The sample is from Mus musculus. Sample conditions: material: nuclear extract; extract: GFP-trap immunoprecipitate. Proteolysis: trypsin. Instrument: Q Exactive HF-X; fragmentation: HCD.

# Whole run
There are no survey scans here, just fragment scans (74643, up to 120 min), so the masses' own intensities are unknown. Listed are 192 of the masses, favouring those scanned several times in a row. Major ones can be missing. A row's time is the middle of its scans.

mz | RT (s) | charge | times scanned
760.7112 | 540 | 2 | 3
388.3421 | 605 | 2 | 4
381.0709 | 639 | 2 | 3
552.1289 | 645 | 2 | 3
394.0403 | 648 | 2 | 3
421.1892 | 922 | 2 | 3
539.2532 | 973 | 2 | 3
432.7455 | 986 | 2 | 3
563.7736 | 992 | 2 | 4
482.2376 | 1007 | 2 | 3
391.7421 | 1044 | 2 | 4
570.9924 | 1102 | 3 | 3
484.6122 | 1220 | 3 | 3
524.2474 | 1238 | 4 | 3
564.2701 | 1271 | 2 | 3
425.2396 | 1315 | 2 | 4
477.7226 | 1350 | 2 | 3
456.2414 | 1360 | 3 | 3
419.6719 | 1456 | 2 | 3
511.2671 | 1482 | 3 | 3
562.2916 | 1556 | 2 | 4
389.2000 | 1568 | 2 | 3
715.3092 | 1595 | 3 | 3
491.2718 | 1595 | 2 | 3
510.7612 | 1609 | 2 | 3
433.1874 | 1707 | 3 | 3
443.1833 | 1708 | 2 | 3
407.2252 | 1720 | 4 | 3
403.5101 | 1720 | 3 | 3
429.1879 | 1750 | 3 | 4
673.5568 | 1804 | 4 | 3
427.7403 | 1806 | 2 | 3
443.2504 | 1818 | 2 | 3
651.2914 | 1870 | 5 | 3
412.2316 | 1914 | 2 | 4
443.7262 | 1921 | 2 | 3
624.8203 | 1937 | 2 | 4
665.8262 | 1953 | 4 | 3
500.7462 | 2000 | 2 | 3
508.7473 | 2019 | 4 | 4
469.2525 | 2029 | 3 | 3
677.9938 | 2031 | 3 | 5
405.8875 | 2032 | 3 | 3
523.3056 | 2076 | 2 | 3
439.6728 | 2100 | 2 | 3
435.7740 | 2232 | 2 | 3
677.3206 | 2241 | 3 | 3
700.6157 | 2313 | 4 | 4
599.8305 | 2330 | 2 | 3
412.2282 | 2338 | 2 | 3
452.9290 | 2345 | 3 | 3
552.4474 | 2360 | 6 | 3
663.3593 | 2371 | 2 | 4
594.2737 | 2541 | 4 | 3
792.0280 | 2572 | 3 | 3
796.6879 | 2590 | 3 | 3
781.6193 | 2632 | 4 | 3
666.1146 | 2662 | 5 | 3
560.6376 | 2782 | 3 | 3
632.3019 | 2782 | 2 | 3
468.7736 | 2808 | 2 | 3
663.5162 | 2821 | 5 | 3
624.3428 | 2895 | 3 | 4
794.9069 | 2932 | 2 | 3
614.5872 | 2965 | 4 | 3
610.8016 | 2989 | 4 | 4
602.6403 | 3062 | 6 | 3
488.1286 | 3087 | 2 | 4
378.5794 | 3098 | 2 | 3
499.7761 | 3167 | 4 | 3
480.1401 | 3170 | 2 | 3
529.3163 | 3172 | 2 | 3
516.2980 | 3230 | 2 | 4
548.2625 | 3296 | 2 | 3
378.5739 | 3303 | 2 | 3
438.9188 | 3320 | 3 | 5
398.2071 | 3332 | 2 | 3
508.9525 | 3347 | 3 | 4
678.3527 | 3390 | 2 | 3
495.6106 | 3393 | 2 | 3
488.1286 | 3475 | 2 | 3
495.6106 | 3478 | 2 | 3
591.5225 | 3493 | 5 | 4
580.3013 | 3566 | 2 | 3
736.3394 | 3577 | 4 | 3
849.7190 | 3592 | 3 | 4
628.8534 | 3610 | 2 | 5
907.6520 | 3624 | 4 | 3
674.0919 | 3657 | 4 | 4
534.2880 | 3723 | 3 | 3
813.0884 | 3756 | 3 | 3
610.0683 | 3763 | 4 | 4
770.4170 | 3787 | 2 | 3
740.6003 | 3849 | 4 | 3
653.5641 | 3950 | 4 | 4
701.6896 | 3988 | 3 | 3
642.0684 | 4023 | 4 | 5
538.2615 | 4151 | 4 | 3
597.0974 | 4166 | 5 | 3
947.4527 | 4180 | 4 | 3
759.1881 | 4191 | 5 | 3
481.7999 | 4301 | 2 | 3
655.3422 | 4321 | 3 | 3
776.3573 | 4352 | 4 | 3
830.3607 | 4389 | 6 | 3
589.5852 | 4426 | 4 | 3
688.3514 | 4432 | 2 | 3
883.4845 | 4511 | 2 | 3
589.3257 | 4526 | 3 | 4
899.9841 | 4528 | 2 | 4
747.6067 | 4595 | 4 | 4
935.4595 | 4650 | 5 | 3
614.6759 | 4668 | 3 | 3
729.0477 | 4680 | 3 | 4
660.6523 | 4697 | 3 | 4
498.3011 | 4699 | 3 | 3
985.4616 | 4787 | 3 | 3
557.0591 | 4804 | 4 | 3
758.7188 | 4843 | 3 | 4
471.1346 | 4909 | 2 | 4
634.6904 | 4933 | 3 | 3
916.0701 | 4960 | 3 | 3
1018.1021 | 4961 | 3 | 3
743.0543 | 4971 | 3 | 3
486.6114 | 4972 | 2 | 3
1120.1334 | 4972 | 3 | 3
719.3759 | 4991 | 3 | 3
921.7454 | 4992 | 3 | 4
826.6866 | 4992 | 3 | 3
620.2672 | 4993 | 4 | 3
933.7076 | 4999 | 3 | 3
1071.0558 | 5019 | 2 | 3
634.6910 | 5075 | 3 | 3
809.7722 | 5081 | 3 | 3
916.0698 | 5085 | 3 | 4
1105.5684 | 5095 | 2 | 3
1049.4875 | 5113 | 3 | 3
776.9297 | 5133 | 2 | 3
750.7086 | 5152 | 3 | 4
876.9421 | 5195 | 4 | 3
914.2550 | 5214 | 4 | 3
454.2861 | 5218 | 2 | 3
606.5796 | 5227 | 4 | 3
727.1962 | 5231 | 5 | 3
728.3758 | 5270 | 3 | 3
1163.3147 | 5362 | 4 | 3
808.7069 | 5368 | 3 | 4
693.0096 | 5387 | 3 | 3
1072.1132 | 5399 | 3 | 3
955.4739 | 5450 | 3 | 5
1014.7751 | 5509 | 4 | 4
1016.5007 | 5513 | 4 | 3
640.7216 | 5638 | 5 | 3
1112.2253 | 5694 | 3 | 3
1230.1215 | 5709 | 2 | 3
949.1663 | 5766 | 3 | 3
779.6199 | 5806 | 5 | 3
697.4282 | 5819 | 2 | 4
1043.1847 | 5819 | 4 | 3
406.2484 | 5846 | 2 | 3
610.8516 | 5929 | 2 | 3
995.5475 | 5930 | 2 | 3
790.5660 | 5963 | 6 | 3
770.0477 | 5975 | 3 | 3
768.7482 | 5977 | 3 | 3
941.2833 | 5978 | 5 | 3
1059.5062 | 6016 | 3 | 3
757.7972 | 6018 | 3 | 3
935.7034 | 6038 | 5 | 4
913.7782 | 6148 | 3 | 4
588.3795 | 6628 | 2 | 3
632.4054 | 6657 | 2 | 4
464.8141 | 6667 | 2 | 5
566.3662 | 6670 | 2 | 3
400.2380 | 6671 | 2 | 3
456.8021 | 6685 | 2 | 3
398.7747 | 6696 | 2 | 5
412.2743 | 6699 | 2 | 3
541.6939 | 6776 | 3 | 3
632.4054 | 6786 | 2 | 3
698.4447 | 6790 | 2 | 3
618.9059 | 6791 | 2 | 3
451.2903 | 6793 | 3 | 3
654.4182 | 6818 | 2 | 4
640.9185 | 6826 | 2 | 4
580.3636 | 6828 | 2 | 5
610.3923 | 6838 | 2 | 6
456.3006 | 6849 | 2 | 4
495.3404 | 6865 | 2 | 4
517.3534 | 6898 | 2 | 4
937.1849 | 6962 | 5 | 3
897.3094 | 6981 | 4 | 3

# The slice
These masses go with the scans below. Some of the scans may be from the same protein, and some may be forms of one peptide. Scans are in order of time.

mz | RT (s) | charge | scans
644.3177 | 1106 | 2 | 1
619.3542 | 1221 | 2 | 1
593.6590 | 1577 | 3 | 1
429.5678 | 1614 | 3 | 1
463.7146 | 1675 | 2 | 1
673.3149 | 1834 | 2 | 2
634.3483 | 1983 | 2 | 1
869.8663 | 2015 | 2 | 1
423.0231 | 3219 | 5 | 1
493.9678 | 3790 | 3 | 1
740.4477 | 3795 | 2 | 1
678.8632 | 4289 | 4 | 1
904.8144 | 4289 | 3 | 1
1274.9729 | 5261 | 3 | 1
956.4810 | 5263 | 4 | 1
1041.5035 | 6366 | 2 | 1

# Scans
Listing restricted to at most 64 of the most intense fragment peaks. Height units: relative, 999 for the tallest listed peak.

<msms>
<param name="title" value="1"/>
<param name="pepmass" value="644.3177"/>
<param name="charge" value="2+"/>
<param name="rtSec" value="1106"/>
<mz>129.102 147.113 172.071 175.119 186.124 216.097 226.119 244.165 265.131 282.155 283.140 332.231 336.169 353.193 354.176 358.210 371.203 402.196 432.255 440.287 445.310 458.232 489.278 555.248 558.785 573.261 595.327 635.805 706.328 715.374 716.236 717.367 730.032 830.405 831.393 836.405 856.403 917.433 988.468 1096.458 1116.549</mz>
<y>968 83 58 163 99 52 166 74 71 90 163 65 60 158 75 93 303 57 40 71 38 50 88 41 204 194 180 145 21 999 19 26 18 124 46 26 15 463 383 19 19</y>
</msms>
Proposed peptide: GNKASDPESGVAR
Probability correct: 0.99
From: Probable ATP-dependent RNA helicase DDX56 (Ddx56, Q9D0R4)
What each peak is: 172.071 = b2+, 175.119 = y1+, 282.155 = b3-H2O+, 283.140 = b3-NH3+, 353.193 = b4-H2O+, 354.176 = b4-NH3+, 371.203 = b4+, 402.196 = internal KASD, 458.232 = b5+, 489.278 = y5+, 555.248 = b6-H2O+, 558.785 = y11++, 573.261 = b6+, 635.805 = precursor-NH3++, 715.374 = y7+, 830.405 = y8+, 917.433 = y9+, 988.468 = y10+, 1116.549 = y11+

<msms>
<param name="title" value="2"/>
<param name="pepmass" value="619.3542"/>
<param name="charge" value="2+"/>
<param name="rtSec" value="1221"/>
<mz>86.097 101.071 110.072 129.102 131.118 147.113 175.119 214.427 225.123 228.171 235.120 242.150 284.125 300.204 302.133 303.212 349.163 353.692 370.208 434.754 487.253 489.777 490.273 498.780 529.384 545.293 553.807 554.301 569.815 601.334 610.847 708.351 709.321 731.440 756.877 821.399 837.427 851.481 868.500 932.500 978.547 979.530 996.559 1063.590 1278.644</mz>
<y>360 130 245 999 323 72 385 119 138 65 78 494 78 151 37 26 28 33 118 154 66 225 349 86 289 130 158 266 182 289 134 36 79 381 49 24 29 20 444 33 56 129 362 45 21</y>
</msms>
Proposed peptide: LQQHSDKIIR
Probability correct: 0.99
From: Dual specificity protein kinase TTK (Ttk, P35761)
What each peak is: 86.097 = imm L/I, 101.071 = imm Q, 110.072 = imm H, 175.119 = y1+, 225.123 = b2-NH3+, 242.150 = b2+, 370.208 = b3+, 434.754 = y7++, 489.777 = y8-H2O++, 490.273 = y8-NH3++, 498.780 = y8++, 529.384 = y4+, 553.807 = y9-H2O++, 554.301 = y9-NH3++, 610.847 = precursor-NH3++, 709.321 = b6+, 731.440 = y6+, 837.427 = b7+, 851.481 = y7-NH3+, 868.500 = y7+, 932.500 = b8-H2O+, 978.547 = y8-H2O+, 979.530 = y8-NH3+, 996.559 = y8+, 1063.590 = b9+

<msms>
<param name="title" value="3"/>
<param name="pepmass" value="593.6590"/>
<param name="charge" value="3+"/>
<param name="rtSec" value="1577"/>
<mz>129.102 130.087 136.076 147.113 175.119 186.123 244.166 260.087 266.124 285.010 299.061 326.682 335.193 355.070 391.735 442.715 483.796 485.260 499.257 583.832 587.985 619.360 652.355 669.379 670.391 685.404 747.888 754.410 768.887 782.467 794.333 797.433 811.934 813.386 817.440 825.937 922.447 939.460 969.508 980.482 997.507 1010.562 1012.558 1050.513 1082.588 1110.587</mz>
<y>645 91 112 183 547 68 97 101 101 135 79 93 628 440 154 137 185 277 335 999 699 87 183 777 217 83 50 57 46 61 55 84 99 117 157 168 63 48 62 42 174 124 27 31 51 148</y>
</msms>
Proposed peptide: KGSGPDRDAILPGSRPR
Probability correct: 0.99
From: Dual specificity protein kinase TTK (Ttk, P35761)
What each peak is: 175.119 = y1+, 186.123 = b2+, 326.682 = y6-NH3++, 335.193 = y6++, 391.735 = y7++, 442.715 = b9++, 483.796 = y9++, 499.257 = b10++, 587.985 = precursor-NH3+++, 619.360 = y11++, 652.355 = y6-NH3+, 669.379 = y6+, 782.467 = y7+, 797.433 = y15++, 813.386 = b8+, 825.937 = y16++, 969.508 = a10+, 980.482 = b10-NH3+, 997.507 = b10+, 1082.588 = a11+, 1110.587 = b11+

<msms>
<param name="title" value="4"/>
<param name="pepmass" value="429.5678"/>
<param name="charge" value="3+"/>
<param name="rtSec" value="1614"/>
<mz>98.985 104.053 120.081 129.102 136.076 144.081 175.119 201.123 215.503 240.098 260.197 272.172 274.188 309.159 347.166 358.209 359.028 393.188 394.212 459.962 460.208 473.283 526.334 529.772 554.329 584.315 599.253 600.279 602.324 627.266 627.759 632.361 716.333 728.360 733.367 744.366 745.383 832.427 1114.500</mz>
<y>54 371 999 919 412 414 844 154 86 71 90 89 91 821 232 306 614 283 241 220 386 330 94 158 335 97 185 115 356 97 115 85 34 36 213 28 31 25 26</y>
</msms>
Proposed peptide: KATGPVMEQAVR
Probability correct: 0.99
From: Probable ATP-dependent RNA helicase DDX56 (Ddx56, Q9D0R4)
What each peak is: 104.053 = imm M, 175.119 = y1+, 274.188 = y2+, 358.209 = b4+, 473.283 = y4+, 526.334 = a6+, 554.329 = b6+, 584.315 = y5-H2O+, 602.324 = y5+, 716.333 = y6-NH3+, 733.367 = y6+, 832.427 = y7+

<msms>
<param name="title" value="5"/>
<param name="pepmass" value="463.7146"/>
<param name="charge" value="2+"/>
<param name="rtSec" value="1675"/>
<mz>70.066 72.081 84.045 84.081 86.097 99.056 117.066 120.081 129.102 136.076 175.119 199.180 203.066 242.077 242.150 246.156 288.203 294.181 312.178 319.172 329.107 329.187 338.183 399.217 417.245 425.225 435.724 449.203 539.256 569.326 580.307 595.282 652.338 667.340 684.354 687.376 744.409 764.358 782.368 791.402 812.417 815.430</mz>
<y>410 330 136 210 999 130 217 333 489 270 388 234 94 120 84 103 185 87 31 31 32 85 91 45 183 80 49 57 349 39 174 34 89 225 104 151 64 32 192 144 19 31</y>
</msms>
Proposed peptide: GSDSYELR
Probability correct: 0.99
From: Dual specificity protein kinase TTK (Ttk, P35761)
What each peak is: 84.045 = imm E-H2O, 86.097 = imm L/I, 117.066 = a2+, 136.076 = imm Y, 175.119 = y1+, 203.066 = internal SD, 242.077 = b3-H2O+, 288.203 = y2+, 329.107 = b4-H2O+, 417.245 = y3+, 580.307 = y4+, 667.340 = y5+, 764.358 = y6-H2O+, 782.368 = y6+

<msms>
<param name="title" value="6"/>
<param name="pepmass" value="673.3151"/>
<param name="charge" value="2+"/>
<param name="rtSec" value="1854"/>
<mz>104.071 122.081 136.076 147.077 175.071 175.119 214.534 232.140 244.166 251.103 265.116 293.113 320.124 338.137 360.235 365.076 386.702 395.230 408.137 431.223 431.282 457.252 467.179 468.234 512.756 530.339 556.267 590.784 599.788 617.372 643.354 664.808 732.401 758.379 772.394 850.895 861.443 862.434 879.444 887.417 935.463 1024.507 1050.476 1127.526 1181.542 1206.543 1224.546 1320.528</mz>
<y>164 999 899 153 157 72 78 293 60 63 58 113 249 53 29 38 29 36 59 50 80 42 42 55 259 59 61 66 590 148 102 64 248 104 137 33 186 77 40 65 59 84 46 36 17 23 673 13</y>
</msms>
Proposed peptide: no reliable match

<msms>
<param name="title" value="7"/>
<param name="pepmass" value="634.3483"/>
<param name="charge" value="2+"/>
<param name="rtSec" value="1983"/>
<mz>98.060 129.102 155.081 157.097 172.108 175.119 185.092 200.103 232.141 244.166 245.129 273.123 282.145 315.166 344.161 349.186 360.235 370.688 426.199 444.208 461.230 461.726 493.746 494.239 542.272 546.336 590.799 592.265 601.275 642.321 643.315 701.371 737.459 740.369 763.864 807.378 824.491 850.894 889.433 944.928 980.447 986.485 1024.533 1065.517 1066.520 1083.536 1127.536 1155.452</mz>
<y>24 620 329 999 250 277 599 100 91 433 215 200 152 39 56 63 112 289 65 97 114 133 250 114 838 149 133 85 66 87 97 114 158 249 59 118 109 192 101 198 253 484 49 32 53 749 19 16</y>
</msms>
Proposed peptide: ADKESPPISVPK
Probability correct: 0.90
From: Dual specificity protein kinase TTK (Ttk, P35761)
What each peak is: 129.102 = y1-H2O+, 244.166 = y2+, 315.166 = b3+, 426.199 = b4-H2O+, 444.208 = b4+, 737.459 = y7+, 824.491 = y8+, 1024.533 = b10+
Further peaks fit a co-eluting peptide: SPPPGMGLNQNR (2+, m/z 634.31): 175.119 = y1+, 185.092 = b2+, 282.145 = b3+, 701.371 = y6+, 889.433 = y8+, 986.485 = y9+, 1083.536 = y10+

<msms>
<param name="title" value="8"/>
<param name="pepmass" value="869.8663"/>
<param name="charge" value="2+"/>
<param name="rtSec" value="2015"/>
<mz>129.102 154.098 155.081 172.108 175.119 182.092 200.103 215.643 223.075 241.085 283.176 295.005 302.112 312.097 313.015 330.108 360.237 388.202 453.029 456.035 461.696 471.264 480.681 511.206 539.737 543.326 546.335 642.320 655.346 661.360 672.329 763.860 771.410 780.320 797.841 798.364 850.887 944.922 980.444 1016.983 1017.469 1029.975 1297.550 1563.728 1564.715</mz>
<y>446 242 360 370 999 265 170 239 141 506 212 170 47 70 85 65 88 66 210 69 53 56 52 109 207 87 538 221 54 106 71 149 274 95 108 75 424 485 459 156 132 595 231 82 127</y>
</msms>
Proposed peptide: unknown

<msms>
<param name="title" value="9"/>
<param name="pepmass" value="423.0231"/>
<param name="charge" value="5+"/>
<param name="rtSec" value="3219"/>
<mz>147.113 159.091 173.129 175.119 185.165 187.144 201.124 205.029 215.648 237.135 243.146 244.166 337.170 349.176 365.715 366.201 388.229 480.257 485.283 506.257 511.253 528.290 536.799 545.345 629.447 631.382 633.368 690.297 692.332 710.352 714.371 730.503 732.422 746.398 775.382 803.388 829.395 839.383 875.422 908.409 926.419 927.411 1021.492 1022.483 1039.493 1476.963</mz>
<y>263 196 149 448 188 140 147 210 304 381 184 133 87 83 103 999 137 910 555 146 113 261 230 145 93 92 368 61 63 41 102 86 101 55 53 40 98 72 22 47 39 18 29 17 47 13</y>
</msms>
Proposed peptide: VHTDKEESLLLDWDRVR
Probability correct: 0.99
From: DNA topoisomerase 3-beta-1 (Top3b, Q9Z321)
What each peak is: 159.091 = imm W, 173.129 = internal SL-CO, 175.119 = y1+, 201.124 = internal SL, 215.648 = y3++, 237.135 = b2+, 366.201 = y5++, 480.257 = y7++, 511.253 = b9-H2O++, 528.290 = y4-NH3+, 536.799 = y8++, 692.332 = b6-H2O+, 710.352 = b6+, 714.371 = y5-NH3+, 775.382 = b13-NH3++, 829.395 = y6-NH3+, 839.383 = b7+, 908.409 = b8-H2O+, 926.419 = b8+, 1021.492 = b9-H2O+, 1022.483 = b9-NH3+

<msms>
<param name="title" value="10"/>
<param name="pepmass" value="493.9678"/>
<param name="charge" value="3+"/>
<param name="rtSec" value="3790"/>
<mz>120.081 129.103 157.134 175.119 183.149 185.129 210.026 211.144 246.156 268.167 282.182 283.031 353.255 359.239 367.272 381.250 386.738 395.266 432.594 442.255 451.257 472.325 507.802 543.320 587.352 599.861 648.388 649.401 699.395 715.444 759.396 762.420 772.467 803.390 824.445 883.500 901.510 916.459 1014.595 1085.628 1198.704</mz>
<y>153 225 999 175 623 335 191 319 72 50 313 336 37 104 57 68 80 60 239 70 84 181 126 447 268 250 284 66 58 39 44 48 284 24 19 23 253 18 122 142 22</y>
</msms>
Proposed peptide: AIPLALEGKDLLAR
Probability correct: 0.99
From: Probable ATP-dependent RNA helicase DDX56 (Ddx56, Q9D0R4)
What each peak is: 157.134 = a2+, 175.119 = y1+, 183.149 = internal IP-CO, 185.129 = b2+, 211.144 = internal IP, 246.156 = y2+, 282.182 = b3+, 359.239 = y3+, 367.272 = a4+, 386.738 = y7++, 395.266 = b4+, 432.594 = y12+++, 442.255 = y8-H2O++, 451.257 = y8++, 472.325 = y4+, 507.802 = y9++, 543.320 = y10++, 587.352 = y5+, 599.861 = y11++, 648.388 = y12++, 715.444 = y6+, 772.467 = y7+, 883.500 = y8-H2O+, 901.510 = y8+, 1014.595 = y9+, 1085.628 = y10+

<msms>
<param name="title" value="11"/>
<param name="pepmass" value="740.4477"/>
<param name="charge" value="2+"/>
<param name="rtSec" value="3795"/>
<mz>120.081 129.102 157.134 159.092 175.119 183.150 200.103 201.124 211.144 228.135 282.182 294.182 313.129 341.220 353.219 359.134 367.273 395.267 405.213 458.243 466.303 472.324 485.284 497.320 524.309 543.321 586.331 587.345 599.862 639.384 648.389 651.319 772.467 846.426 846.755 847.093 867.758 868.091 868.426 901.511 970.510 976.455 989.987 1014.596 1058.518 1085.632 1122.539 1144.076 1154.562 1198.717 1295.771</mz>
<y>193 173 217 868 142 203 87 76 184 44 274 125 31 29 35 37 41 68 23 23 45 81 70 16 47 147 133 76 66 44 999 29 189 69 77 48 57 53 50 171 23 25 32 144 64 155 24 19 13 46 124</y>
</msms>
Same neutral mass as scan 10, in a different charge state and at about the same time. The peaks in common include that scan's y4+, y7+, y8+, y9+, y10+, y10++, y11++ and y12++.
Proposed peptide: AIPLALEGKDLLAR
Probability correct: 0.99
From: Probable ATP-dependent RNA helicase DDX56 (Ddx56, Q9D0R4)
What each peak is: 157.134 = a2+, 175.119 = y1+, 183.150 = internal IP-CO, 211.144 = internal IP, 282.182 = b3+, 367.273 = a4+, 395.267 = b4+, 466.303 = b5+, 472.324 = y4+, 524.309 = internal PLALE, 543.321 = y10++, 599.862 = y11++, 639.384 = y12-H2O++, 648.389 = y12++, 772.467 = y7+, 901.511 = y8+, 1014.596 = y9+, 1085.632 = y10+, 1198.717 = y11+, 1295.771 = y12+

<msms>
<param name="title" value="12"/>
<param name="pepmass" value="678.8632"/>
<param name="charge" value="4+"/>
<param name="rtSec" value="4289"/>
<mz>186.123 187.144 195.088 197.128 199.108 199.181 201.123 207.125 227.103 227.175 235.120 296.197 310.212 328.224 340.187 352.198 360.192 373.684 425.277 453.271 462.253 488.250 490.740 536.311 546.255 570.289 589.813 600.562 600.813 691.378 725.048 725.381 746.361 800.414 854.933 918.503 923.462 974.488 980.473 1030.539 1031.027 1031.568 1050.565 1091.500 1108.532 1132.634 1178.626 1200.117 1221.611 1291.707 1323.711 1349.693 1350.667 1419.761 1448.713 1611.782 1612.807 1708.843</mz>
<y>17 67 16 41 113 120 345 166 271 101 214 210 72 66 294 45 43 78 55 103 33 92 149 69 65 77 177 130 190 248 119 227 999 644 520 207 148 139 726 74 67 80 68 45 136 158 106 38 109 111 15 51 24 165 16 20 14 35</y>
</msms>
Proposed peptide: ISIPELLTHPYVQIQPHPGSQMAR
Probability correct: 0.99
From: Dual specificity protein kinase TTK (Ttk, P35761)
What each peak is: 199.108 = internal PE-CO, 199.181 = internal LL-CO, 201.123 = b2+, 207.125 = internal HP-CO, 227.103 = internal PE, 227.175 = internal LL, 235.120 = internal HP, 296.197 = b3-H2O+, 310.212 = internal LLT-H2O, 328.224 = internal LLT, 340.187 = internal IPE, 352.198 = internal LTH, 360.192 = internal PYV, 373.684 = y7++, 453.271 = internal IPEL, 488.250 = internal PYVQ, 490.740 = y9++, 546.255 = y10-NH3++, 570.289 = y15+++, 600.562 = y21++++, 600.813 = y21++++ iso1, 691.378 = internal PELLTH, 725.048 = y19+++, 725.381 = y19+++ iso1, 746.361 = y7+, 800.414 = y21+++, 854.933 = y15++, 923.462 = y16++, 980.473 = y9+, 1091.500 = y10-NH3+, 1108.532 = y10+, 1200.117 = y21++, 1221.611 = y11+, 1708.843 = y15+

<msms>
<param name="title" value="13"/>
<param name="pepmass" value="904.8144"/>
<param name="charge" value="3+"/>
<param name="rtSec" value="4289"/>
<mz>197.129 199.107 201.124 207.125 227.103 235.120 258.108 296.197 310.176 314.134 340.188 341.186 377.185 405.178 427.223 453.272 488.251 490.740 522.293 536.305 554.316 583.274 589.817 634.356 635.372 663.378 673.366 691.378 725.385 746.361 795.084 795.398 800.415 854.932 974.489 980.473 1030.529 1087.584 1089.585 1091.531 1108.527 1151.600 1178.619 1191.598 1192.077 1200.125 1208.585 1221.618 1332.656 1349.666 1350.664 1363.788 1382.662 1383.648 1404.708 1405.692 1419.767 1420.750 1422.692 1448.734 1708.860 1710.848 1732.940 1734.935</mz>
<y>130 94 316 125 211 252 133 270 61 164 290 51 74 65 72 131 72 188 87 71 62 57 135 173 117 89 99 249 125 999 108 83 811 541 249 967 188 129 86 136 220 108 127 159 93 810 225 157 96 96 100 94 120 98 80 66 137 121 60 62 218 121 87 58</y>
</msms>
Same neutral mass as scan 12, at another charge and at about the same time. Recurring here: scan 12's y9+, y9++, y10+, y11+, y15+, y15++, y21++ and y21+++.
Proposed peptide: ISIPELLTHPYVQIQPHPGSQMAR
Probability correct: 0.90
From: Dual specificity protein kinase TTK (Ttk, P35761)
What each peak is: 199.107 = internal PE-CO, 201.124 = b2+, 207.125 = internal HP-CO, 227.103 = internal PE, 235.120 = internal HP, 296.197 = b3-H2O+, 340.188 = internal IPE, 453.272 = internal IPEL, 488.251 = internal PYVQ, 490.740 = y9++, 522.293 = b5-H2O+, 554.316 = internal PELLT, 635.372 = b6-H2O+, 691.378 = internal PELLTH, 746.361 = y7+, 800.415 = y21+++, 854.932 = y15++, 980.473 = y9+, 1030.529 = y18++, 1108.527 = y10+, 1151.600 = y20++, 1191.598 = y21-NH3++, 1200.125 = y21++, 1221.618 = y11+, 1332.656 = y12-NH3+, 1349.666 = y12+, 1350.664 = y12+ iso1, 1448.734 = y13+, 1708.860 = y15+

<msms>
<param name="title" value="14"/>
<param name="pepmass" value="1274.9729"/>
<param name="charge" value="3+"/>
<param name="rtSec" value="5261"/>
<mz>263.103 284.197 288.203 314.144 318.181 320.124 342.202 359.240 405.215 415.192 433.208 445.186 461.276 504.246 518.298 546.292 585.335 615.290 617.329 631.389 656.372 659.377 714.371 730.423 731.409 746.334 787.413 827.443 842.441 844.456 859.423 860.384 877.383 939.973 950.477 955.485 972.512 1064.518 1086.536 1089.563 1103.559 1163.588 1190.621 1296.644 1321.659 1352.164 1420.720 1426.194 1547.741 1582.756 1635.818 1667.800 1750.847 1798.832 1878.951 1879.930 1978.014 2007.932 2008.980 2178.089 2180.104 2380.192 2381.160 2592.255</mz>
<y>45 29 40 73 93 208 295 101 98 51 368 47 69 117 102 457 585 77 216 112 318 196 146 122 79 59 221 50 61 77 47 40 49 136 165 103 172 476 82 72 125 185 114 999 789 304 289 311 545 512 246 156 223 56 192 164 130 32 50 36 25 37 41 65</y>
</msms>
Proposed peptide: LIDFGIANQMQPDTTSIVKDSQVGTVNYMAPEAIR
Probability correct: 0.99
From: Dual specificity protein kinase TTK (Ttk, P35761)
What each peak is: 263.103 = internal DF, 288.203 = y2+, 314.144 = internal ANQ, 318.181 = internal FGI, 320.124 = internal DFG, 342.202 = b3+, 359.240 = y3+, 433.208 = internal IDFG, 445.186 = internal ANQM, 518.298 = a5+, 546.292 = b5+, 585.335 = y5+, 656.372 = y6+, 659.377 = b6+, 787.413 = y7+, 844.456 = b8+, 939.973 = y17++, 950.477 = y8+, 955.485 = b9-NH3+, 972.512 = b9+, 1064.518 = y9+, 1086.536 = b10-NH3+, 1089.563 = y20++, 1103.559 = b10+, 1163.588 = y10+, 1190.621 = y22++, 1296.644 = y24++, 1321.659 = y12+, 1352.164 = y25-NH3++, 1420.720 = y13+, 1426.194 = y26++, 1582.756 = y29++, 1635.818 = y15+, 1750.847 = y16+, 1878.951 = y17+, 1978.014 = y18+, 2380.192 = y22+

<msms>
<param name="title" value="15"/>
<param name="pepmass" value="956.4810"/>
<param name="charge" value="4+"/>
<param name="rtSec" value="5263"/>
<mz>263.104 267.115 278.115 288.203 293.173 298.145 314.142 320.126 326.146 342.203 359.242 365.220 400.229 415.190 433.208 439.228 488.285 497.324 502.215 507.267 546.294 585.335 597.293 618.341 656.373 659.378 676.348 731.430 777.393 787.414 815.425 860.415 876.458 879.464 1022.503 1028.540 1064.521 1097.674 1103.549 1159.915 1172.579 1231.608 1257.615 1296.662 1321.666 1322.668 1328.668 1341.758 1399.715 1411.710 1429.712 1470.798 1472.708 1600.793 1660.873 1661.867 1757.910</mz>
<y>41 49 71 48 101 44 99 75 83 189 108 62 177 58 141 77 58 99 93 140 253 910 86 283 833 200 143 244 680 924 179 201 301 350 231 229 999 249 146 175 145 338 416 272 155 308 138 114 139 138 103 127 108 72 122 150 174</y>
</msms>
The same neutral mass as scan 14, at another charge and at about the same time. Shared peaks include that scan's y2+, y3+, y5+, y6+, y7+, y9+, y12+ and y24++.
Proposed peptide: LIDFGIANQMQPDTTSIVKDSQVGTVNYMAPEAIR
Probability correct: 0.90
From: Dual specificity protein kinase TTK (Ttk, P35761)
What each peak is: 263.104 = internal DF, 278.115 = internal NY, 288.203 = y2+, 293.173 = y5++, 320.126 = internal DFG, 342.203 = b3+, 359.242 = y3+, 433.208 = internal IDFG, 488.285 = y4+, 502.215 = internal PDTTS, 546.294 = b5+, 585.335 = y5+, 656.373 = y6+, 659.378 = b6+, 787.414 = y7+, 1064.521 = y9+, 1103.549 = b10+, 1231.608 = b11+, 1296.662 = y24++, 1321.666 = y12+, 1328.668 = b12+
Further peaks fit a co-eluting peptide: LFQLNREVDDLEQWIAEREVVAGSHELGQDYEHVTMLQER (5+, m/z 957.27): 676.348 = y5+, 777.393 = y6+, 876.458 = y7+, 1600.793 = b13+

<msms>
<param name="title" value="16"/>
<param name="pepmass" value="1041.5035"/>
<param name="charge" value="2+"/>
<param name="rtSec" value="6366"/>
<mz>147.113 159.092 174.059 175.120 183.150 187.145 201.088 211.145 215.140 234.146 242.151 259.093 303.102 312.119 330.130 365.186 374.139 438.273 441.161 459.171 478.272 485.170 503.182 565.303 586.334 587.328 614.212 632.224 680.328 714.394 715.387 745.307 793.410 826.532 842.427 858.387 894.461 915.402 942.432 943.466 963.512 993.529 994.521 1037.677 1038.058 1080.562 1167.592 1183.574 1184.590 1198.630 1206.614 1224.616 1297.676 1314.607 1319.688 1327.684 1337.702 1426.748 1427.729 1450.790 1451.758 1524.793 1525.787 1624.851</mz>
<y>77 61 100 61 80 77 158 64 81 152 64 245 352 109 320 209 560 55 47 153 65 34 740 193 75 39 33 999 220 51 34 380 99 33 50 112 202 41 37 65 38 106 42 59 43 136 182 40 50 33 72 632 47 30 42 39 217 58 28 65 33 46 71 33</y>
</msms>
Proposed peptide: [+42.0106]-MEAEELIGSSVTIDSIMSK
Probability correct: 0.99
From: Dual specificity protein kinase TTK (Ttk, P35761)
What each peak is: 147.113 = y1+, 174.059 = b1+, 187.145 = internal TI-CO, 201.088 = internal EA, 215.140 = internal TI, 234.146 = y2+, 259.093 = internal EE, 303.102 = b2+, 312.119 = internal EAE-H2O, 330.130 = internal EAE, 365.186 = y3+, 374.139 = b3+, 459.171 = internal EAEE, 478.272 = y4+, 485.170 = b4-H2O+, 503.182 = b4+, 565.303 = y5+, 614.212 = b5-H2O+, 632.224 = b5+, 680.328 = y6+, 745.307 = b6+, 793.410 = y7+, 858.387 = b7+, 894.461 = y8+, 993.529 = y9+, 1080.562 = y10+, 1167.592 = y11+, 1206.614 = y12-H2O+, 1224.616 = y12+, 1319.688 = y13-H2O+, 1337.702 = y13+, 1450.790 = y14+

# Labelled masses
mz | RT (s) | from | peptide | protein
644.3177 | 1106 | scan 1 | GNKASDPESGVAR | Ddx56
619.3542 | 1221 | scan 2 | LQQHSDKIIR | Ttk
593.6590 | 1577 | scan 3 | KGSGPDRDAILPGSRPR | Ttk
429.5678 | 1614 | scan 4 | KATGPVMEQAVR | Ddx56
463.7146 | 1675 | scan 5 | GSDSYELR | Ttk
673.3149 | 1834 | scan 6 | unknown | -
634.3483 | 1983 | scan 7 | ADKESPPISVPK | Ttk
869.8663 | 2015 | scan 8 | unknown | -
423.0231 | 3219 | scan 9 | VHTDKEESLLLDWDRVR | Top3b
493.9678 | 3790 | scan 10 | AIPLALEGKDLLAR | Ddx56
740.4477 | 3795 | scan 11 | AIPLALEGKDLLAR | Ddx56
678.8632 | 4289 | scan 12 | ISIPELLTHPYVQIQPHPGSQMAR | Ttk
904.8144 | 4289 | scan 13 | ISIPELLTHPYVQIQPHPGSQMAR | Ttk
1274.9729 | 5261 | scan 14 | LIDFGIANQMQPDTTSIVKDSQVGTVNYMAPEAIR | Ttk
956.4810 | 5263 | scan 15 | LIDFGIANQMQPDTTSIVKDSQVGTVNYMAPEAIR | Ttk
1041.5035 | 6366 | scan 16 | [+42.0106]-MEAEELIGSSVTIDSIMSK | Ttk

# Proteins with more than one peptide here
- Scans 1, 4, 10 and 11: 3 peptides of Probable ATP-dependent RNA helicase DDX56 (Ddx56, Q9D0R4). These scans cover residues 37-50, 73-84 and 335-347 of its 546 residues.
- Scans 2, 3, 5, 7, 12, 13, 14, 15 and 16: 7 peptides of Dual specificity protein kinase TTK (Ttk, P35761). These scans cover residues 1-19, 322-346, 431-442, 577-586, 661-695 and 779-802 of its 856 residues.